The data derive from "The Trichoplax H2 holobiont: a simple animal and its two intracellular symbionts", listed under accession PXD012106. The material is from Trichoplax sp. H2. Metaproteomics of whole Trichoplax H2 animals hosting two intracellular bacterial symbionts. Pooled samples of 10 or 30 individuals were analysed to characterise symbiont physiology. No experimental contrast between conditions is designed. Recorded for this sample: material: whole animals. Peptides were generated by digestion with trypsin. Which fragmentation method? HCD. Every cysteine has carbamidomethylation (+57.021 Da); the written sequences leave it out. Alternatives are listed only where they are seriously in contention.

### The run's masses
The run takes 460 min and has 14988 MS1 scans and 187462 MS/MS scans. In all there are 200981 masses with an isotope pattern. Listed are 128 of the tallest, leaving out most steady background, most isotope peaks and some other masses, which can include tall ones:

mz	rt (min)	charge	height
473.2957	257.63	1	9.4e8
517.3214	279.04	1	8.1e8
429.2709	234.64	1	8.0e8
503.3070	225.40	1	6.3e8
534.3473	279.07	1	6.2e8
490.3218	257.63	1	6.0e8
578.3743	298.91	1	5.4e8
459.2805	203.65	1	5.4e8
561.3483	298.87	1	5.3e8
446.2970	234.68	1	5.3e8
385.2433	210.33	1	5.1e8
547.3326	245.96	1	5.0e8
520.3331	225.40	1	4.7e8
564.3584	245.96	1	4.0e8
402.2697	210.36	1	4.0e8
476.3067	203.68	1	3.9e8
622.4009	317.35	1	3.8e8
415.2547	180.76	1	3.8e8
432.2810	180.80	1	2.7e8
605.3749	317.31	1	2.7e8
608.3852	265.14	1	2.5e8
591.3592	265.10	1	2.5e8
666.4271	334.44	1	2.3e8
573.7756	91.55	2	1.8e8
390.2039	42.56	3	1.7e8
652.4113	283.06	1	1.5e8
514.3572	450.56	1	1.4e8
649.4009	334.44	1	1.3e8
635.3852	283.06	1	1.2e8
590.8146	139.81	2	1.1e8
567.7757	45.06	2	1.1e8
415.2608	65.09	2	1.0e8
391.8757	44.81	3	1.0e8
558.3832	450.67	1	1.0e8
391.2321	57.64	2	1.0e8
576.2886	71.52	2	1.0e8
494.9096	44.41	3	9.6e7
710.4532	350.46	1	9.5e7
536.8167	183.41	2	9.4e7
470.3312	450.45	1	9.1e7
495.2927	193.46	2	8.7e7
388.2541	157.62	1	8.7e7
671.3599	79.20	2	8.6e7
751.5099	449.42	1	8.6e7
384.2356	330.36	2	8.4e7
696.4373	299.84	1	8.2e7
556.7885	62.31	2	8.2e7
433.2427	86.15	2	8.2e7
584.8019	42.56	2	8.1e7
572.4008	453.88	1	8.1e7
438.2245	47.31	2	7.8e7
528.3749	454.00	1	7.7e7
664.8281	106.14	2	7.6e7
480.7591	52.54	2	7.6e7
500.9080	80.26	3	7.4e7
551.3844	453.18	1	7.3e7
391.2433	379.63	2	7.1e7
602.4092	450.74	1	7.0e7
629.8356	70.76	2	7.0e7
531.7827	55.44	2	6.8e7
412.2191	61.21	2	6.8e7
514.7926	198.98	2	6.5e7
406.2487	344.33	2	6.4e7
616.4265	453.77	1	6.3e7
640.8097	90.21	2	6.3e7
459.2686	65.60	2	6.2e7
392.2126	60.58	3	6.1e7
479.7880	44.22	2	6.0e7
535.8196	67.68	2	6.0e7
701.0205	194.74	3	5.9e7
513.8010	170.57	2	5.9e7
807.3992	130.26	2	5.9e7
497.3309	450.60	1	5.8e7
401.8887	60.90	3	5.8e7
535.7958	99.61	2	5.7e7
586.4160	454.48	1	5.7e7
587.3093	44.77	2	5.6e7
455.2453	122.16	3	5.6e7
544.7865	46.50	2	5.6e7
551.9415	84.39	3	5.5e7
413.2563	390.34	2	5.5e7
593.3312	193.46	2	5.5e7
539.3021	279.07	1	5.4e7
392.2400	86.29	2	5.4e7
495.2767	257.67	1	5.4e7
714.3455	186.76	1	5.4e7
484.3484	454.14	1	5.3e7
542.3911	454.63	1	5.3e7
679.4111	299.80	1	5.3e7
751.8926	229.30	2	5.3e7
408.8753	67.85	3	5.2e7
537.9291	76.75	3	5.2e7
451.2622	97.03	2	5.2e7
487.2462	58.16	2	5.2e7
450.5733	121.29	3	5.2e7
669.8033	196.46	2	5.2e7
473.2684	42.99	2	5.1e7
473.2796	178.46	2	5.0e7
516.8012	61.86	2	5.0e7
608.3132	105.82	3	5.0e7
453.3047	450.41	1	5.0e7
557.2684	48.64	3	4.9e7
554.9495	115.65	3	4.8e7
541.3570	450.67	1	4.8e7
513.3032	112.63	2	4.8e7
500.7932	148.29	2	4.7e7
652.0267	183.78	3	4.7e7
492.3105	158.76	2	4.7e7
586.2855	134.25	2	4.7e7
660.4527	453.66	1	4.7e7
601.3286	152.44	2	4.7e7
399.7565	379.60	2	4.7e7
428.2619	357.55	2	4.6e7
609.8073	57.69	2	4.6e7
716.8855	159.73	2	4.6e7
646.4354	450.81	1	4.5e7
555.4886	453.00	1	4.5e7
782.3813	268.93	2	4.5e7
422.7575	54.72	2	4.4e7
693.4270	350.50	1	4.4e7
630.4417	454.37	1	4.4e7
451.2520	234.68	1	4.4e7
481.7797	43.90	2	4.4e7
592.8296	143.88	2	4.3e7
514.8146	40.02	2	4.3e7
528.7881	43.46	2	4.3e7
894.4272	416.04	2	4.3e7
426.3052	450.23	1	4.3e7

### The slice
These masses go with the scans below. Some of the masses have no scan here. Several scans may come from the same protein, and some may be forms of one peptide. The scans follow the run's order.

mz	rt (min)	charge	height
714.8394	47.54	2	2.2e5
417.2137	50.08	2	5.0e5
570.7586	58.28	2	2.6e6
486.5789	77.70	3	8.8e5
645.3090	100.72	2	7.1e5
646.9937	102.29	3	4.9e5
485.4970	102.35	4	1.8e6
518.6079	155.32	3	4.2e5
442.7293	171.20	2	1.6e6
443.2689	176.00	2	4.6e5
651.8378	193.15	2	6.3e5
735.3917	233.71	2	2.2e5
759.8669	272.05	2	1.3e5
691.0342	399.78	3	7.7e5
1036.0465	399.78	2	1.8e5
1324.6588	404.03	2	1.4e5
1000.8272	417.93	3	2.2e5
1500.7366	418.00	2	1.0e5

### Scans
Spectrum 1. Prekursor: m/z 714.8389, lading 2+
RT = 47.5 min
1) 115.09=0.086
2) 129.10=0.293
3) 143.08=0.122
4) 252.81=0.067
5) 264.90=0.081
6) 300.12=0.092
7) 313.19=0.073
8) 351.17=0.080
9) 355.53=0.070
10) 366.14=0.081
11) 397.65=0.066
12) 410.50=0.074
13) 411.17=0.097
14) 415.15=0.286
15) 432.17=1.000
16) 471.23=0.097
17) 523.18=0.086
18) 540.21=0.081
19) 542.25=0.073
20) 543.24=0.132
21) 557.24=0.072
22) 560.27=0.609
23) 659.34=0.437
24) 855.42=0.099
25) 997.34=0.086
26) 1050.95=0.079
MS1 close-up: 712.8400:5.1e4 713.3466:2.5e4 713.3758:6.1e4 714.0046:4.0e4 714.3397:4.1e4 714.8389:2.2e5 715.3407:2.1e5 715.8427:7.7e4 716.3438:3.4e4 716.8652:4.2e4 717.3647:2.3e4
Annotated peaks:
432.17  y4
560.27  y5 +K
659.34  y6 +V
143.08  b2 +AA
557.24  b6
415.15  y4-NH3
543.24  y5-NH3
855.42  y8-NH3
411.17  b5-NH3
540.21  b6-NH3
115.09  a2
300.12  internal-PSD
313.19  internal-NVV
Match: AANGNENVVKPSDN (very likely)

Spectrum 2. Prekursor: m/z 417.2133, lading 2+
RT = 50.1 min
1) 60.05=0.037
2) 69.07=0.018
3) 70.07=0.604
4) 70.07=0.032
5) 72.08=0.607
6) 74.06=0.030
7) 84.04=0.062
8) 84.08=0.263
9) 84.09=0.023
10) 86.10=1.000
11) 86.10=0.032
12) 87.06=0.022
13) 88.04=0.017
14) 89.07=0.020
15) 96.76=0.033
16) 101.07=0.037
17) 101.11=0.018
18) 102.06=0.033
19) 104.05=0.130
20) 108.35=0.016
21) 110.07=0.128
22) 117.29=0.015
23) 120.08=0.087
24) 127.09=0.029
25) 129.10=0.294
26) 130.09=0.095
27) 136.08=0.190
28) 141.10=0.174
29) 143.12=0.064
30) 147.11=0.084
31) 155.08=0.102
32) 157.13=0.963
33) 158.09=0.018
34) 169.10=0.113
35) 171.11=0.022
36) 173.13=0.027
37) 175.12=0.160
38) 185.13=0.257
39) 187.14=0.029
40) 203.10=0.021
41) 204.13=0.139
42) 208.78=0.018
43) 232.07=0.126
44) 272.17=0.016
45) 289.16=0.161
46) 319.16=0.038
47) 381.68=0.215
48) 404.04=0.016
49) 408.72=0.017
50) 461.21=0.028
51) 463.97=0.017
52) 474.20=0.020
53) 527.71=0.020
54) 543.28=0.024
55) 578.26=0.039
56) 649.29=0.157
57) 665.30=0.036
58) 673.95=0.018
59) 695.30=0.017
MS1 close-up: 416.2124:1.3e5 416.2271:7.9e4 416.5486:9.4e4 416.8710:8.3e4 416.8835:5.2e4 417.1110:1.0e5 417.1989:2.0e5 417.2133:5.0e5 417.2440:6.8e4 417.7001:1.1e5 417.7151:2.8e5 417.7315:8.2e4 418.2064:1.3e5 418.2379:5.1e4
Annotated peaks:
147.11  y1 +K
204.13  y2 +G
319.16  y3 +D
578.26  y5 +CV
649.29  y6 +A
185.13  b2 +AI
129.10  y1-H2O
130.09  y1-NH3
157.13  a2
232.07  internal-AC
72.08  immonium V
84.08  immonium K-NH3
86.10  immonium L/I
88.04  immonium D
101.11  immonium K
Match: AIACVDGK (near certain)

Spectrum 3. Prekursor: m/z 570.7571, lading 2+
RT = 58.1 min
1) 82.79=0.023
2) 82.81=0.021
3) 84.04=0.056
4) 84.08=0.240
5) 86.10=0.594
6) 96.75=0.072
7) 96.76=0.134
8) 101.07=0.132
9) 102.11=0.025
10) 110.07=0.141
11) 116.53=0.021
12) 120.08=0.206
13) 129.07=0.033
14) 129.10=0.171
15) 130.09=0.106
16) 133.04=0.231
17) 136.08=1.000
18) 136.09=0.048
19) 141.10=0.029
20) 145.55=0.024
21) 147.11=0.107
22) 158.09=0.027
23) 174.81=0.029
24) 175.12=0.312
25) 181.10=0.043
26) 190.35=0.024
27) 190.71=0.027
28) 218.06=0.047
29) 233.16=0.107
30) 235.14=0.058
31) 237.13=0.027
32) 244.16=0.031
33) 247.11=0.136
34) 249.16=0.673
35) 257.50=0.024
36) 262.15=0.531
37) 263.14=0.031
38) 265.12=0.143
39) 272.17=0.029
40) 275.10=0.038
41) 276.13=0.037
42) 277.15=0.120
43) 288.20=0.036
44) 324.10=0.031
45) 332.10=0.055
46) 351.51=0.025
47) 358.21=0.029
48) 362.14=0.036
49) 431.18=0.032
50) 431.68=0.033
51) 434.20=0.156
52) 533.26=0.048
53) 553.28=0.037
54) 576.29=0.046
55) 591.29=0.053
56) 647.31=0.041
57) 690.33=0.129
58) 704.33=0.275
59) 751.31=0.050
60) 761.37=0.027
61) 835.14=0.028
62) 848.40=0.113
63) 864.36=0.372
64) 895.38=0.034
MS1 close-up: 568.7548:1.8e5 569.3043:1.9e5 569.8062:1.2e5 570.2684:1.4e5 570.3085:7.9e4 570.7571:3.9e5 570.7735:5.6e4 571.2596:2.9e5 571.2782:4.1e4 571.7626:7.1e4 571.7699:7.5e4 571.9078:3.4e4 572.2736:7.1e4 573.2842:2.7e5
Annotated peaks:
175.12  y1 +R
262.15  y2 +S
434.20  y4 +GD
533.26  y5 +V
647.31  y6 +N
704.33  y7 +G
864.36  y8 +C
277.15  b2 +LY
158.09  y1-NH3
249.16  a2
218.06  internal-CG
324.10  internal-YC
332.10  internal-CGN
86.10  immonium L/I
133.04  immonium C(cam)
136.08  immonium Y
Match: LYCGNVGDSR (near certain)

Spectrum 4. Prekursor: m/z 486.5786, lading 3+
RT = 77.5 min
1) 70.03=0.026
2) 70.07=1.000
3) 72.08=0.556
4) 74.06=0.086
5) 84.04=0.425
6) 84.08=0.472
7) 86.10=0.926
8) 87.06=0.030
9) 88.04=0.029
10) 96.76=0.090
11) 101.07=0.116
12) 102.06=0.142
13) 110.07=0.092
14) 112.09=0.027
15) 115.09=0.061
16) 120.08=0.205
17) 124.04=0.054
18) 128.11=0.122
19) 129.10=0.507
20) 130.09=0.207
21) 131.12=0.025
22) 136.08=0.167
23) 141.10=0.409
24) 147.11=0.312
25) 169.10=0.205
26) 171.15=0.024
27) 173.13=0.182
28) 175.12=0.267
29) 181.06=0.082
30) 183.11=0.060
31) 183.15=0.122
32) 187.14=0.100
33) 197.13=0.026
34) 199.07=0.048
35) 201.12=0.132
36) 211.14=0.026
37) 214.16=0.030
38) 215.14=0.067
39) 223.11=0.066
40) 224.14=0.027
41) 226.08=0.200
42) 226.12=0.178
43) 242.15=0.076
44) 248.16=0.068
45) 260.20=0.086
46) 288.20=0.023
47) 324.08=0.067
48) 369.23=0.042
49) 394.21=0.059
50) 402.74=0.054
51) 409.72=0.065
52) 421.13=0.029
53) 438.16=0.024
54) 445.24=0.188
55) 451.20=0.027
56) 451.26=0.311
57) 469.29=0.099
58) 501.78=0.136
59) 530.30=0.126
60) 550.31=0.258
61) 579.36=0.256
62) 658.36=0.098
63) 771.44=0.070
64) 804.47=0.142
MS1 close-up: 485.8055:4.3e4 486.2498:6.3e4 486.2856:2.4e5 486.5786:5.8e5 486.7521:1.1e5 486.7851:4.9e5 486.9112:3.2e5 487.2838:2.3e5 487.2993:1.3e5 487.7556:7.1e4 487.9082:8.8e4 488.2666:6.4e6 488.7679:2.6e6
Annotated peaks:
147.11  y1 +K
74.06  y1^2
248.16  y2 +T
409.72  y7^2
445.24  y8^2 +A
501.78  y9^2 +L
550.31  y10^2 +P
129.10  y1-H2O
130.09  y1-NH3
226.08  b2-H2O
438.16  b4-H2O
102.06  a1
183.15  internal-PL-CO
211.14  internal-PL
70.07  immonium P
72.08  immonium V
84.04  immonium E-H2O
84.08  immonium K-NH3
86.10  immonium L/I
87.06  immonium N
88.04  immonium D
112.09  immonium R-NH3
Match: ENDPLAVRDEATK (near certain)

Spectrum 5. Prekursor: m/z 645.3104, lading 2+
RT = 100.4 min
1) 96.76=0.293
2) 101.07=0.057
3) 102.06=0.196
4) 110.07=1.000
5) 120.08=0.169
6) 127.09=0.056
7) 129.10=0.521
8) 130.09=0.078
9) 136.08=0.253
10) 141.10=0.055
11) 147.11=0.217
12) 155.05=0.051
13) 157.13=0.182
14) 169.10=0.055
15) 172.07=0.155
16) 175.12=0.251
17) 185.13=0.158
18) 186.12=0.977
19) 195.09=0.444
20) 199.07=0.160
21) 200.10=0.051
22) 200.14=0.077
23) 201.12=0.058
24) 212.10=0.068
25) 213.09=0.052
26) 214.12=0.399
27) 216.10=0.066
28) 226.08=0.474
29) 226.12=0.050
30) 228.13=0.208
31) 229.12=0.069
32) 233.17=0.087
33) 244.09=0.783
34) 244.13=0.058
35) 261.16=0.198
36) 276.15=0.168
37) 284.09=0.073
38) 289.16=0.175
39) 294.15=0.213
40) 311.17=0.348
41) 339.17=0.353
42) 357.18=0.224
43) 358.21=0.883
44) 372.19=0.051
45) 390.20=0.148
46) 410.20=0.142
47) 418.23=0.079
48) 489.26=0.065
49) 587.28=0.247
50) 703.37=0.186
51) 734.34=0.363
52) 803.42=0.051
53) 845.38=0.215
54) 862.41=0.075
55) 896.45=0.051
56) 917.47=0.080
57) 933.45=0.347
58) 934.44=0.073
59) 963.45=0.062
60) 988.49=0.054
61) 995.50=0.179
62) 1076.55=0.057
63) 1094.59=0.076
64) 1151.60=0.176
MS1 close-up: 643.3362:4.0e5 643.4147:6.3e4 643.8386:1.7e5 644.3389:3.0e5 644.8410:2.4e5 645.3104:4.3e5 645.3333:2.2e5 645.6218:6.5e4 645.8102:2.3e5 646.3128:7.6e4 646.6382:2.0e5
Annotated peaks:
147.11  y1 +K
261.16  y2 +N
358.21  y3 +P
587.28  y6 +GGD
734.34  y7 +F
862.41  y8 +Q
933.45  y9 +A
244.09  b2 +EN
357.18  b3 +I
129.10  y1-H2O
130.09  y1-NH3
244.13  y2-NH3
845.38  y8-NH3
226.08  b2-H2O
339.17  b3-H2O
410.20  b4-H2O
102.06  a1
216.10  a2
101.07  immonium Q
120.08  immonium F
Match: ENIAQFGGDPNK (near certain)

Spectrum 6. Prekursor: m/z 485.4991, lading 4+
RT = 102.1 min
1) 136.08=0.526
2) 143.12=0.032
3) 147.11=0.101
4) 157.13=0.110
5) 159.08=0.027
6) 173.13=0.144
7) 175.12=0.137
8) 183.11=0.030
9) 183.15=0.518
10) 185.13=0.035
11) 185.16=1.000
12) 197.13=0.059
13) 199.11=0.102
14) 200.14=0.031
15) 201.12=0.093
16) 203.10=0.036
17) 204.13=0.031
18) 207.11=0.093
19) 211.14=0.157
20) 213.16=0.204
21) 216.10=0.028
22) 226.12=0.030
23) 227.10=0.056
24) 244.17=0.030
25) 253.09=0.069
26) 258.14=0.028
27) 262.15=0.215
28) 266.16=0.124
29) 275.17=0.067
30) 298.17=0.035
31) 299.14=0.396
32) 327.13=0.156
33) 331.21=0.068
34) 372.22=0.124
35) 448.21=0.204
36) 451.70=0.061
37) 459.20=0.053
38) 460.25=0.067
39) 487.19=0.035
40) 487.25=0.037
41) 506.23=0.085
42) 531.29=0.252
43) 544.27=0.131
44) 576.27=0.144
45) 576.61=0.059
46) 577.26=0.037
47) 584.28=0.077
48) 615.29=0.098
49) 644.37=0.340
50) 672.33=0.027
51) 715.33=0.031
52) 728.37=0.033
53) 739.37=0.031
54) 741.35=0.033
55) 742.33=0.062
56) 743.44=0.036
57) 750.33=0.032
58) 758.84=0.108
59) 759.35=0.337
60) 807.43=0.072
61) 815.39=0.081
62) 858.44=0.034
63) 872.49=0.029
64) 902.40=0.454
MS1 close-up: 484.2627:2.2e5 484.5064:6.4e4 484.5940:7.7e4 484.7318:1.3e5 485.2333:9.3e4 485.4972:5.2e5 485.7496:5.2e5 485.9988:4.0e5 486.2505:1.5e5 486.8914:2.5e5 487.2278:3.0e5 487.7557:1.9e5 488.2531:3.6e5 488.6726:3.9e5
Annotated peaks:
175.12  y1 +R
262.15  y2 +S
448.21  y4 +GE
577.26  y5 +E
902.40  y8 +PNN
451.70  y8^2
584.28  y10^2 +HK
715.33  y12^2 +FD
758.84  y13^2 +S
506.23  y13^3
815.39  y14^2 +L
576.27  y15^3 +P
213.16  b2 +LV
216.10  y4-NH3^2
750.33  y13-NH3^2
185.16  a2
298.17  internal-PLS
487.19  internal-SFDH
Match: LVPLSFDHKPNNEGESR (near certain)

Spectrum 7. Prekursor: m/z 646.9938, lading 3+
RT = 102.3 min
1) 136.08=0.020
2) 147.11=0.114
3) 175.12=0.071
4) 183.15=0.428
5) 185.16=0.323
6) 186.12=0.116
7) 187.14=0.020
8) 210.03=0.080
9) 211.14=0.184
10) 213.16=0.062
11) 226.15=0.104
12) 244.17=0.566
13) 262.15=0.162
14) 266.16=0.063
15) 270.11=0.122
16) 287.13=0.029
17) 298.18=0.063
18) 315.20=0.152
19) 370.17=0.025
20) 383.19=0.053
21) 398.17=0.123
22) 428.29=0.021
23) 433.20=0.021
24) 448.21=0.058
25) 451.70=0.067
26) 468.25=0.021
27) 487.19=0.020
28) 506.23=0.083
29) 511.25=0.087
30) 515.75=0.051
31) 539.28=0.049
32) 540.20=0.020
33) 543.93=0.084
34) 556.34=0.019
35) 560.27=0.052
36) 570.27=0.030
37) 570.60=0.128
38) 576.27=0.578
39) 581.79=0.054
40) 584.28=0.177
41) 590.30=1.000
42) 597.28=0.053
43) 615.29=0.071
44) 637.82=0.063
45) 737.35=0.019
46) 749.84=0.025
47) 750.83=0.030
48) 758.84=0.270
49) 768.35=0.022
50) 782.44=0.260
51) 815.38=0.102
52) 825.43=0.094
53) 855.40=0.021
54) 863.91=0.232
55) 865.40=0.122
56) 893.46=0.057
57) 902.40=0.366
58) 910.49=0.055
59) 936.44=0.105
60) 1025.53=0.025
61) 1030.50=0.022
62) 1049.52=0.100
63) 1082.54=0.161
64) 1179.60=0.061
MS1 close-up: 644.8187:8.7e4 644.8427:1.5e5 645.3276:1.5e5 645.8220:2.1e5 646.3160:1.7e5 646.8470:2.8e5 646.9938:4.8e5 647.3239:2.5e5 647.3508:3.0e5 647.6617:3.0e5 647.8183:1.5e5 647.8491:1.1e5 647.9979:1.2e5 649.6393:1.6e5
The same neutral mass as scan 6, at another charge and at about the same time. Shared peaks include scan 6's y2, y4, y8, y8^2, y10^2, y13^2, y14^2 and y15^3.
Annotated peaks:
175.12  y1 +R
262.15  y2 +S
448.21  y4 +GE
902.40  y8
451.70  y8^2
1030.50  y9 +K
515.75  y9^2
584.28  y10^2 +H
758.84  y13^2 +SFD
815.38  y14^2 +L
543.93  y14^3
863.91  y15^2 +P
576.27  y15^3
213.16  b2 +LV
749.84  y13-H2O^2
855.40  y15-NH3^2
185.16  a2
298.18  internal-PLS
487.19  internal-SFDH
560.27  internal-PLSFD
Match: LVPLSFDHKPNNEGESR (near certain)
Likely interfering peptide: IPGDQPEQIAPK (2+, m/z 646.85): y1 147.11, b2 211.14, y2 244.17, y3 315.20, b4 383.19, y4 428.29, b5 511.25, y5 556.34, b7 737.35, y7 782.44, b8 865.40, y8 910.49, y9 1025.53, b10 1049.52, y11 1179.60

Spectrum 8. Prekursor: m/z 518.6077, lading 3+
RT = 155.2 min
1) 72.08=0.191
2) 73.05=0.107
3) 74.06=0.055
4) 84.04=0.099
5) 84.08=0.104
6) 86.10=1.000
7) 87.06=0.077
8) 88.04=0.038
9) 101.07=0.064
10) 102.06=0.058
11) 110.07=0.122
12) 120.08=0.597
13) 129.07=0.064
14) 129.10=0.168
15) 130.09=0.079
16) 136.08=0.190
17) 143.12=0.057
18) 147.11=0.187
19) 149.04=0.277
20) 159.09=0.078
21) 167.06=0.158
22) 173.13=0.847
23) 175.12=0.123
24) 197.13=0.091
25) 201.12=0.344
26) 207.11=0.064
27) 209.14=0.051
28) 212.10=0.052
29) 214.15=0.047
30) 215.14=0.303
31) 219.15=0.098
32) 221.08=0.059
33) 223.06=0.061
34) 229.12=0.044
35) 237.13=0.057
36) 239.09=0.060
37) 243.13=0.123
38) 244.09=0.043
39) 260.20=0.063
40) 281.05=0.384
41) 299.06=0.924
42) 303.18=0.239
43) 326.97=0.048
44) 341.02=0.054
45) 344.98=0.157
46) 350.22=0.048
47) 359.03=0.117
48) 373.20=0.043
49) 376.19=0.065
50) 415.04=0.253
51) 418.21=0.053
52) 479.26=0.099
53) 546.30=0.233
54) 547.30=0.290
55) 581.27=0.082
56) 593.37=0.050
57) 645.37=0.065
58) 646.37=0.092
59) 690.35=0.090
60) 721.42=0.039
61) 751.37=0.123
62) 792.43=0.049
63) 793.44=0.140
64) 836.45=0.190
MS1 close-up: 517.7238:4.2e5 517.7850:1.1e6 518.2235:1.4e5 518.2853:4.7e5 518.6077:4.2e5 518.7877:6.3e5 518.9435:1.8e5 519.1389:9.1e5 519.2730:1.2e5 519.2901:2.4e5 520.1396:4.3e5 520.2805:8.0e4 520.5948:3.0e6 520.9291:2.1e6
Annotated peaks:
175.12  y1 +R
303.18  y2 +Q
418.21  y3 +D
581.27  y4 +Y
751.37  y6 +GL
376.19  y6^2
237.13  b2 +HV
350.22  b3 +I
479.26  b4 +E
690.35  b6 +PN
209.14  a2
72.08  immonium V
84.04  immonium E-H2O
86.10  immonium L/I
87.06  immonium N
88.04  immonium D
101.07  immonium Q
102.06  immonium E
110.07  immonium H
136.08  immonium Y
Match: HVIEPNLGLYDQR (near certain)

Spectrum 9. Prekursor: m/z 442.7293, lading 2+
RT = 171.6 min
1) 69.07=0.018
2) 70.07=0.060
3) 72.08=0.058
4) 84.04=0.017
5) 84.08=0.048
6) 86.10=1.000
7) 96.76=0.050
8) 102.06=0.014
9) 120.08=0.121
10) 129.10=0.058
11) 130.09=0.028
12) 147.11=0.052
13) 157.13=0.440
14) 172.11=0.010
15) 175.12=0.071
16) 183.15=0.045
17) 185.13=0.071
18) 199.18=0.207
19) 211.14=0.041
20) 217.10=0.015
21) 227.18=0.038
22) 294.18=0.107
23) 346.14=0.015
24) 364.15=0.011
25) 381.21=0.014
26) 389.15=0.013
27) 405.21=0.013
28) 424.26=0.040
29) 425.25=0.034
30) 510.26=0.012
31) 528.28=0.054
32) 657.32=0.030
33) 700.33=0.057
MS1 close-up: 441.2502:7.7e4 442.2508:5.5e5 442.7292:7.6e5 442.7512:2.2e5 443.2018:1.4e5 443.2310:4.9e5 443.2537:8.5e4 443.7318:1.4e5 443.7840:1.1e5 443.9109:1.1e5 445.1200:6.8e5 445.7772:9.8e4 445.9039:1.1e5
Annotated peaks:
147.11  y1 +K
294.18  y2 +F
381.21  y3 +S
528.28  y4 +F
700.33  y6 +GD
185.13  b2 +AL
129.10  y1-H2O
130.09  y1-NH3
157.13  a2
84.08  immonium K-NH3
86.10  immonium L/I
120.08  immonium F
Match: ALGDFSFK (near certain)

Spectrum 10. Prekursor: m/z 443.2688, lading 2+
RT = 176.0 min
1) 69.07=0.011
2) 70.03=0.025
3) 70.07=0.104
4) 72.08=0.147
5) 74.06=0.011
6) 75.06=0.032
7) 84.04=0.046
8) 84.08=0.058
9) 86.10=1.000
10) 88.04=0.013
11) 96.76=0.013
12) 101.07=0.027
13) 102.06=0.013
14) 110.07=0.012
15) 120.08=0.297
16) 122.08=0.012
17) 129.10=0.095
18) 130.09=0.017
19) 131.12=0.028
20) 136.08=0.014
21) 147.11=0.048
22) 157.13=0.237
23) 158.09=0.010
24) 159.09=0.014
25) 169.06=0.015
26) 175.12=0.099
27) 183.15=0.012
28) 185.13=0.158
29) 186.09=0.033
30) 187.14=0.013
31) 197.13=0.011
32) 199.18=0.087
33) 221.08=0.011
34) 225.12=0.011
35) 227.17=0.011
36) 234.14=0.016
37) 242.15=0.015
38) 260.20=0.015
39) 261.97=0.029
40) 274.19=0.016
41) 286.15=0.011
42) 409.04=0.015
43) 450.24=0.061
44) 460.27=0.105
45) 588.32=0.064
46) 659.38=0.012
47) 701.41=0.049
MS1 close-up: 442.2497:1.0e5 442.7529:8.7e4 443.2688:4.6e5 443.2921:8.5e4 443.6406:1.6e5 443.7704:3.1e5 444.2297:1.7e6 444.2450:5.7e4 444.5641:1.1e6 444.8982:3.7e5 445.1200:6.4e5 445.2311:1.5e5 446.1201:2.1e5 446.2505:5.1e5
Annotated peaks:
175.12  y1 +R
274.19  y2 +V
460.27  y3 +W
588.32  y4 +Q
701.41  y5 +L
185.13  b2 +LA
158.09  y1-NH3
286.15  y4-NH3^2
157.13  a2
242.15  internal-LQ
72.08  immonium V
84.04  immonium Q-NH3
86.10  immonium L/I
101.07  immonium Q
159.09  immonium W
Match: LALQWVR (near certain)

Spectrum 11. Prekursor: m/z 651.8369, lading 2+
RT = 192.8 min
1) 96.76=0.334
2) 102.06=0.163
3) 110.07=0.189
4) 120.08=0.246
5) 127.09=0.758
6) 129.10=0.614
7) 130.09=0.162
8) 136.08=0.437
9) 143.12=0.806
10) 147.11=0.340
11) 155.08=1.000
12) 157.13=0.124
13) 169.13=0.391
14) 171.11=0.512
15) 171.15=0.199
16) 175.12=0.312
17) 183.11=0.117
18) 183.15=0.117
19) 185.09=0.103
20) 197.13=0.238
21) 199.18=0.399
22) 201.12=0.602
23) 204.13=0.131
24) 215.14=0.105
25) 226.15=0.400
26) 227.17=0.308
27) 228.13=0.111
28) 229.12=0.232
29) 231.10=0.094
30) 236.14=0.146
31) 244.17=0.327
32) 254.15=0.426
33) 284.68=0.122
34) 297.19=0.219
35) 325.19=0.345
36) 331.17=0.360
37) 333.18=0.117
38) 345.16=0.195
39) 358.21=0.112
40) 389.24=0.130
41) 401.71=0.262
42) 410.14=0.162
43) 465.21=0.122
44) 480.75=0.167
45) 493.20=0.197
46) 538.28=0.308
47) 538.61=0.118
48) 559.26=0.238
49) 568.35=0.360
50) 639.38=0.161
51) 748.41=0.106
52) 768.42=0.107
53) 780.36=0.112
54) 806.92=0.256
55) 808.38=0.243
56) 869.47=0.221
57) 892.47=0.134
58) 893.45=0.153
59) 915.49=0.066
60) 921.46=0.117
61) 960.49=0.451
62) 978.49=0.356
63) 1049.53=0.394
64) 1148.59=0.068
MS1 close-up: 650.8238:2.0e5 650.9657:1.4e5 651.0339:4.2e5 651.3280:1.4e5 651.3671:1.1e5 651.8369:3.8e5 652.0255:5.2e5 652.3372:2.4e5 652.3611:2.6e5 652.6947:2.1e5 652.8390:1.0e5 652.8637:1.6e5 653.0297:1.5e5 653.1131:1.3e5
Annotated peaks:
147.11  y1 +K
204.13  y2 +G
333.18  y3 +E
808.38  y7
921.46  y8 +I
978.49  y9 +G
1049.53  y10 +A
1148.59  y11 +V
155.08  b2 +GP
254.15  b3 +V
325.19  b4 +A
129.10  y1-H2O
130.09  y1-NH3
236.14  b3-H2O
127.09  a2
226.15  a3
297.19  a4
228.13  internal-VAG
102.06  immonium E
120.08  immonium F
Match: GPVAGIDFNVEGK (near certain)
Likely interfering peptide: VAPEEHPVLLTEAPLNPK (3+, m/z 652.03): b2 171.11, y2 244.17, y3 358.21, y5 568.35, y6 639.38, y7 768.42, y8 869.47

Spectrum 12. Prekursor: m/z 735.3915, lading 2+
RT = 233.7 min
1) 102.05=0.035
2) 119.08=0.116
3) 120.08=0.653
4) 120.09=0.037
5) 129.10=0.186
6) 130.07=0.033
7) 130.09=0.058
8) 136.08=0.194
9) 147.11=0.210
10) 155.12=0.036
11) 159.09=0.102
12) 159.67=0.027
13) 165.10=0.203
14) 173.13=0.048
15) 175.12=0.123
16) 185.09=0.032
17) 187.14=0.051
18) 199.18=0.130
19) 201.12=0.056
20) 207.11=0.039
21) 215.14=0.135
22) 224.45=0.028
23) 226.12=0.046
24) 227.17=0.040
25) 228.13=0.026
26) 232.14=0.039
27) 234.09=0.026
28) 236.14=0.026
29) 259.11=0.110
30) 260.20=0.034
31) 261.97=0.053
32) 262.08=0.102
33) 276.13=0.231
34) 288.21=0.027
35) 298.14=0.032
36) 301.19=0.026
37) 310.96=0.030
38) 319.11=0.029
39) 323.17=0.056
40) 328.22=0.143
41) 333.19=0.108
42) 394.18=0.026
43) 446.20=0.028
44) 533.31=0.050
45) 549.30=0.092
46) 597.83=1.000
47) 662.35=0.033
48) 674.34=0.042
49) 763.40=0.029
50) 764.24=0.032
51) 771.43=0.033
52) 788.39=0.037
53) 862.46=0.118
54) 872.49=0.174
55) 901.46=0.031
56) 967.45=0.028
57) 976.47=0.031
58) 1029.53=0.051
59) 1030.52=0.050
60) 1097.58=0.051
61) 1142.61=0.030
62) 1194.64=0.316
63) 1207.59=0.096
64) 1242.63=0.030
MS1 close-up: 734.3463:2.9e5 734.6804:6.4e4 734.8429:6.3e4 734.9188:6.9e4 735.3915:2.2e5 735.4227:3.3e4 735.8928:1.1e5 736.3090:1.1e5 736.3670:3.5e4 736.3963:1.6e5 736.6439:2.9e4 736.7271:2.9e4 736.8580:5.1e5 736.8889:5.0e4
Annotated peaks:
147.11  y1 +K
333.19  y2 +W
533.31  y4 +TV
662.35  y5 +E
872.49  y7 +PI
1097.58  y9 +PQ
549.30  y9^2
1194.64  y10 +P
597.83  y10^2
276.13  b2 +FQ
129.10  y1-H2O
130.09  y1-NH3
259.11  b2-NH3
173.13  internal-TV-CO
201.12  internal-TV
226.12  internal-QP
323.17  internal-QPP
102.05  immonium E
120.08  immonium F
159.09  immonium W
Match: FQPPQPIETVWK (near certain)

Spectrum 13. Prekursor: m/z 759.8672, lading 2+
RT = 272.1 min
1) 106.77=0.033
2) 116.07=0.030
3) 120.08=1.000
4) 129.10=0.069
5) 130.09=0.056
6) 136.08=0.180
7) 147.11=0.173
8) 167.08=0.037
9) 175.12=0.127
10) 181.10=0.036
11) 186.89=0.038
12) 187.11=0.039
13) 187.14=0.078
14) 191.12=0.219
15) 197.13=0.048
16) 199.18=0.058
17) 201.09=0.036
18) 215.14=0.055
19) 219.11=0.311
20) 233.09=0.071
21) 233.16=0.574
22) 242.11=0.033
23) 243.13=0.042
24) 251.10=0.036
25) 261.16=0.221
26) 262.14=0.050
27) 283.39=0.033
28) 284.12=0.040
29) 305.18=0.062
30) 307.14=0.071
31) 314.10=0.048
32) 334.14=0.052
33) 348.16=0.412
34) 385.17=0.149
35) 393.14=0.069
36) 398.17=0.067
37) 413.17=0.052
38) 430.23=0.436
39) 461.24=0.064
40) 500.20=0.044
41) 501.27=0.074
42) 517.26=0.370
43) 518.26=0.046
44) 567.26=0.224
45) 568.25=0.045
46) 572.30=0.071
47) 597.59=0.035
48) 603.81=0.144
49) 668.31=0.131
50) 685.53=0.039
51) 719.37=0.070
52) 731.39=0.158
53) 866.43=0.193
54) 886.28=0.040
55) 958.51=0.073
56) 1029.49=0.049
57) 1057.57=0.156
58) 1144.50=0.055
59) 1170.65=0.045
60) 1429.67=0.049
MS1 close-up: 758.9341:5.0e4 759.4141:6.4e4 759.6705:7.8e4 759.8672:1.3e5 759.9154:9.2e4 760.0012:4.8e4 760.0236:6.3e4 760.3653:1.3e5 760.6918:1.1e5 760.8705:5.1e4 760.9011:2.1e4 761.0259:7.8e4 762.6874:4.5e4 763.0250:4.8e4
Annotated peaks:
147.11  y1 +K
262.14  y2 +D
430.23  y4 +PA
501.27  y5 +A
572.30  y6 +A
719.37  y7 +F
866.43  y8 +F
1029.49  y9 +Y
261.16  b2 +LF
129.10  y1-H2O
130.09  y1-NH3
233.16  a2
284.12  internal-PAD
393.14  internal-NDY
120.08  immonium F
136.08  immonium Y
Match: LFNDYFFAAPADK (near certain)
Likely interfering peptide: FAEIVNLTLPDGTK (2+, m/z 759.41): b2 219.11, y3 305.18, b3 348.16, b4 461.24, y5 517.26, y7 731.39

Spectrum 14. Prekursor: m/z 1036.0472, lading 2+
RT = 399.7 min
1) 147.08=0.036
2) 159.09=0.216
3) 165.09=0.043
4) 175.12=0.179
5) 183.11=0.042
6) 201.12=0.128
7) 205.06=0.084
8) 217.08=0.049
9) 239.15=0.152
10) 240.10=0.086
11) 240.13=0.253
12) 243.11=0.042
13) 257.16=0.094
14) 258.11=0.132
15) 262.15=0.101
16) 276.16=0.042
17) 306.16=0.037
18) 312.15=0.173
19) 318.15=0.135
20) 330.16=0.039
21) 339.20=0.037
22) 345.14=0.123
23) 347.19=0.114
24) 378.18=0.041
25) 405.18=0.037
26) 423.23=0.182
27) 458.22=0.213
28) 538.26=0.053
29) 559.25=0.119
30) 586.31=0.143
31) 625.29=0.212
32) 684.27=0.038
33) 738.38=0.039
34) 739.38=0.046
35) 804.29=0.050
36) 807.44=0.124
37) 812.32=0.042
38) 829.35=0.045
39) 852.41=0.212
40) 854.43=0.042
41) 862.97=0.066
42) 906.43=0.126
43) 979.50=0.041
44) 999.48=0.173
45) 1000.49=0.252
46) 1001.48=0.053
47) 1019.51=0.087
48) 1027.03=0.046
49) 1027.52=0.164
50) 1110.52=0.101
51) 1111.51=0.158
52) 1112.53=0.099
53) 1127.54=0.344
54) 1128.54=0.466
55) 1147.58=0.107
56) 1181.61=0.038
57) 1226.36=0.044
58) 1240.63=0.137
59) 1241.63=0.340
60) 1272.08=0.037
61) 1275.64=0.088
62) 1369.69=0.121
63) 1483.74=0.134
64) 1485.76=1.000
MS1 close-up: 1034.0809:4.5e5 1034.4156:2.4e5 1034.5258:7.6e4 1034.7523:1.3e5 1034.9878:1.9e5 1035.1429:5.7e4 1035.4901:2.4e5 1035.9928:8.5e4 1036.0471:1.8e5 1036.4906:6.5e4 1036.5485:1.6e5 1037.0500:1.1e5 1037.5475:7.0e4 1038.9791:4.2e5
Annotated peaks:
175.12  y1 +R
262.15  y2 +S
906.43  y7
1019.51  y8 +I
1147.58  y9 +Q
1275.64  y10 +Q
1485.76  y12 +PL
807.44  y13^2 +K
979.50  y16^2 +SEQ
201.12  b2 +IS
330.16  b3 +E
458.22  b4 +Q
586.31  b5 +K
183.11  b2-H2O
312.15  b3-H2O
1027.03  precursor-H2O^2
1027.52  precursor-NH3^2
339.20  internal-PLQ
345.14  internal-SEQ
Match: ISEQKPLQQICEELLSR (near certain)
Likely interfering peptide: LDDGWNQIQFNLSDFTR (2+, m/z 1034.99): y2 276.16, y3 423.23, y4 538.26, y5 625.29, y6 738.38, y7 852.41, y9 1127.54, y10 1240.63

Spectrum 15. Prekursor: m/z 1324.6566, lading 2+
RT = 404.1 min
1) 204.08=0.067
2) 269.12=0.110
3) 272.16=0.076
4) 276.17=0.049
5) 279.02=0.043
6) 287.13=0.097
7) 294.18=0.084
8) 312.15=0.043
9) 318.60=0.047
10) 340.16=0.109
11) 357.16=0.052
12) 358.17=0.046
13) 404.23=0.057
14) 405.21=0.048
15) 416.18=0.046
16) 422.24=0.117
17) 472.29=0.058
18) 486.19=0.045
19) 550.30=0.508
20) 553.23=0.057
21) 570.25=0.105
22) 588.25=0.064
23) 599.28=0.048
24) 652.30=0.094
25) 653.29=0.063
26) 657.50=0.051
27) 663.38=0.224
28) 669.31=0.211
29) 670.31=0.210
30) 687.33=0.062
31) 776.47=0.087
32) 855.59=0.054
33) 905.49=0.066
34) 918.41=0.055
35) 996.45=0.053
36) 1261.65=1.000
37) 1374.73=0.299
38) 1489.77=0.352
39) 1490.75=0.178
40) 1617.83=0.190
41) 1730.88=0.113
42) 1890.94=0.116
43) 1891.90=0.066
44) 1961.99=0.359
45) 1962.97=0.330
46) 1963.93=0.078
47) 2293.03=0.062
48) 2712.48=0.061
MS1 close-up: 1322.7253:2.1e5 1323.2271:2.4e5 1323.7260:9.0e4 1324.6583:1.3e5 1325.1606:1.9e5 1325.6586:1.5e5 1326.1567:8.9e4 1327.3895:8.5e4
Annotated peaks:
294.18  y2 +FK
422.24  y3 +Q
550.30  y5 +GA
663.38  y6 +L
776.47  y7 +L
905.49  y8 +E
1261.65  y11 +PMQ
1374.73  y12 +L
1489.77  y13 +D
1617.83  y14 +Q
1730.88  y15 +L
1890.94  y16 +C
1961.99  y17 +A
287.13  b3 +ANT
358.17  b4 +A
588.25  b6 +ET
687.33  b7 +V
918.41  b9 +AC
276.17  y2-H2O
404.23  y3-H2O
405.21  y3-NH3
269.12  b3-H2O
340.16  b4-H2O
570.25  b6-H2O
669.31  b7-H2O
670.31  b7-NH3
272.16  internal-TVA
357.16  internal-PMQ
416.18  internal-NTAE
Match: ANTAETVACLQDLPMQELLGAQFK (near certain)

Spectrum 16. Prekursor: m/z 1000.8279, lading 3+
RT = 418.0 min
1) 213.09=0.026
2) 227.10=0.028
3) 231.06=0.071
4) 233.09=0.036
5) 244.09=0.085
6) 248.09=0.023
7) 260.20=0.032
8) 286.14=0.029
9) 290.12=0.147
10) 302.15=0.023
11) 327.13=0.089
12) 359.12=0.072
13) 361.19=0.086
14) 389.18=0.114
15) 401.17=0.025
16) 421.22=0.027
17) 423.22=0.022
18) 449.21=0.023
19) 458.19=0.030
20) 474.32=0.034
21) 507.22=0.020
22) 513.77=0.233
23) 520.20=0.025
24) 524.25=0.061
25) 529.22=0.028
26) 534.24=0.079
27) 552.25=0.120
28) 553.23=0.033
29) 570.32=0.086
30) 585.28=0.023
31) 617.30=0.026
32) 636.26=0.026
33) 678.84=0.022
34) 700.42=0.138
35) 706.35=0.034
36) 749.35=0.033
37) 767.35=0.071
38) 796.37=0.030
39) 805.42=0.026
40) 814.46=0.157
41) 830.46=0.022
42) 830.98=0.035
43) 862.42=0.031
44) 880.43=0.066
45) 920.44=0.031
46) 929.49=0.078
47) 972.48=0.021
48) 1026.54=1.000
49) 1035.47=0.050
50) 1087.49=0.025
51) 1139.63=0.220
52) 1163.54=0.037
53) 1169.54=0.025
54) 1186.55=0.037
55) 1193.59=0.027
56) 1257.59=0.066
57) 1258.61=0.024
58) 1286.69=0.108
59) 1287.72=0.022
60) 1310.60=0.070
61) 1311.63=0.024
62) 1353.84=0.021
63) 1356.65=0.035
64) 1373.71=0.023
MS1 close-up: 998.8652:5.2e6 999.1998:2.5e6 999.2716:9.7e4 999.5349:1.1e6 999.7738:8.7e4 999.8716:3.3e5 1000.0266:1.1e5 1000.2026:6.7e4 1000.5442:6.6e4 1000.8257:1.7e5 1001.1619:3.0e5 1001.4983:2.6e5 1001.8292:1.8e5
Annotated peaks:
260.20  y2 +LK
474.32  y4 +TL
700.42  y6 +PE
814.46  y7 +N
929.49  y8 +D
1026.54  y9 +P
513.77  y9^2
1139.63  y10 +L
570.32  y10^2
1286.69  y11 +F
233.09  b2 +TM
290.12  b3 +G
389.18  b4 +V
552.25  b5 +Y
796.37  b7 +PF
1087.49  b10 +GFS
1186.55  b11 +V
1257.59  b12 +A
1356.65  b13 +V
534.24  b5-H2O
361.19  a4
524.25  a5
213.09  internal-PD
227.10  internal-PE
231.06  internal-DD
244.09  internal-DQ
286.14  internal-AVD
302.15  internal-PFG
327.13  internal-PDN
359.12  internal-DDQ
401.17  internal-AVDD
449.21  internal-PFGF
458.19  internal-VDDQ
Match: TMGVYPFGFSVAVDDQFLPDNPETLLK (near certain)

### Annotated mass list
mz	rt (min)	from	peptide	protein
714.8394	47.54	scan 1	AANGNENVVKPSDN	protein-serine/threonine phosphatase (B3RXN7)
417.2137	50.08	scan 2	AIACVDGK	protein-serine/threonine phosphatase (B3RXN7)
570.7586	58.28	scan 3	LYCGNVGDSR	protein-serine/threonine phosphatase (B3RXN7)
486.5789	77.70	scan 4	ENDPLAVRDEATK	Carboxylesterase type B domain-containing protein (B3SA33)
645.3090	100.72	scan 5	ENIAQFGGDPNK	Carboxylesterase type B domain-containing protein (B3SA33)
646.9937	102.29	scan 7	LVPLSFDHKPNNEGESR	protein-serine/threonine phosphatase (B3RXN7)
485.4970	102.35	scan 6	LVPLSFDHKPNNEGESR	protein-serine/threonine phosphatase (B3RXN7)
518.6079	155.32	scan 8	HVIEPNLGLYDQR	Carboxylesterase type B domain-containing protein (B3SA33)
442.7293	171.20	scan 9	ALGDFSFK	protein-serine/threonine phosphatase (B3RXN7)
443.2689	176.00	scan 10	LALQWVR	Carboxylesterase type B domain-containing protein (B3SA33)
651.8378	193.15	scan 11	GPVAGIDFNVEGK	Carboxylesterase type B domain-containing protein (B3SA33)
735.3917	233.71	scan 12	FQPPQPIETVWK	Carboxylesterase type B domain-containing protein (B3SA33)
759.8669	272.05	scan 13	LFNDYFFAAPADK	Carboxylesterase type B domain-containing protein (B3SA33)
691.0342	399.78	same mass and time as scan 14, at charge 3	ISEQKPLQQICEELLSR	protein-serine/threonine phosphatase (B3RXN7)
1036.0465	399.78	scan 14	ISEQKPLQQICEELLSR	protein-serine/threonine phosphatase (B3RXN7)
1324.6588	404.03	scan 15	ANTAETVACLQDLPMQELLGAQFK	Carboxylesterase type B domain-containing protein (B3SA33)
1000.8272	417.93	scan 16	TMGVYPFGFSVAVDDQFLPDNPETLLK	Carboxylesterase type B domain-containing protein (B3SA33)
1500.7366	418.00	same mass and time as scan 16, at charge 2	TMGVYPFGFSVAVDDQFLPDNPETLLK	Carboxylesterase type B domain-containing protein (B3SA33)

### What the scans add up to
- Scans 1, 2, 3, 6, 7, 9 and 14: 6 peptides of protein-serine/threonine phosphatase (TRIADDRAFT_25999, B3RXN7, Trichoplax adhaerens). These scans cover residues 128-162, 185-192, 246-262 and 303-316 of its 316 residues.
- Scans 4, 5, 8, 10, 11, 12, 13, 15 and 16: 9 peptides of Carboxylesterase type B domain-containing protein (TRIADDRAFT_32085, B3SA33, Trichoplax adhaerens). These scans cover residues 7-19, 39-50, 155-186, 251-301 and 369-394 of its 596 residues.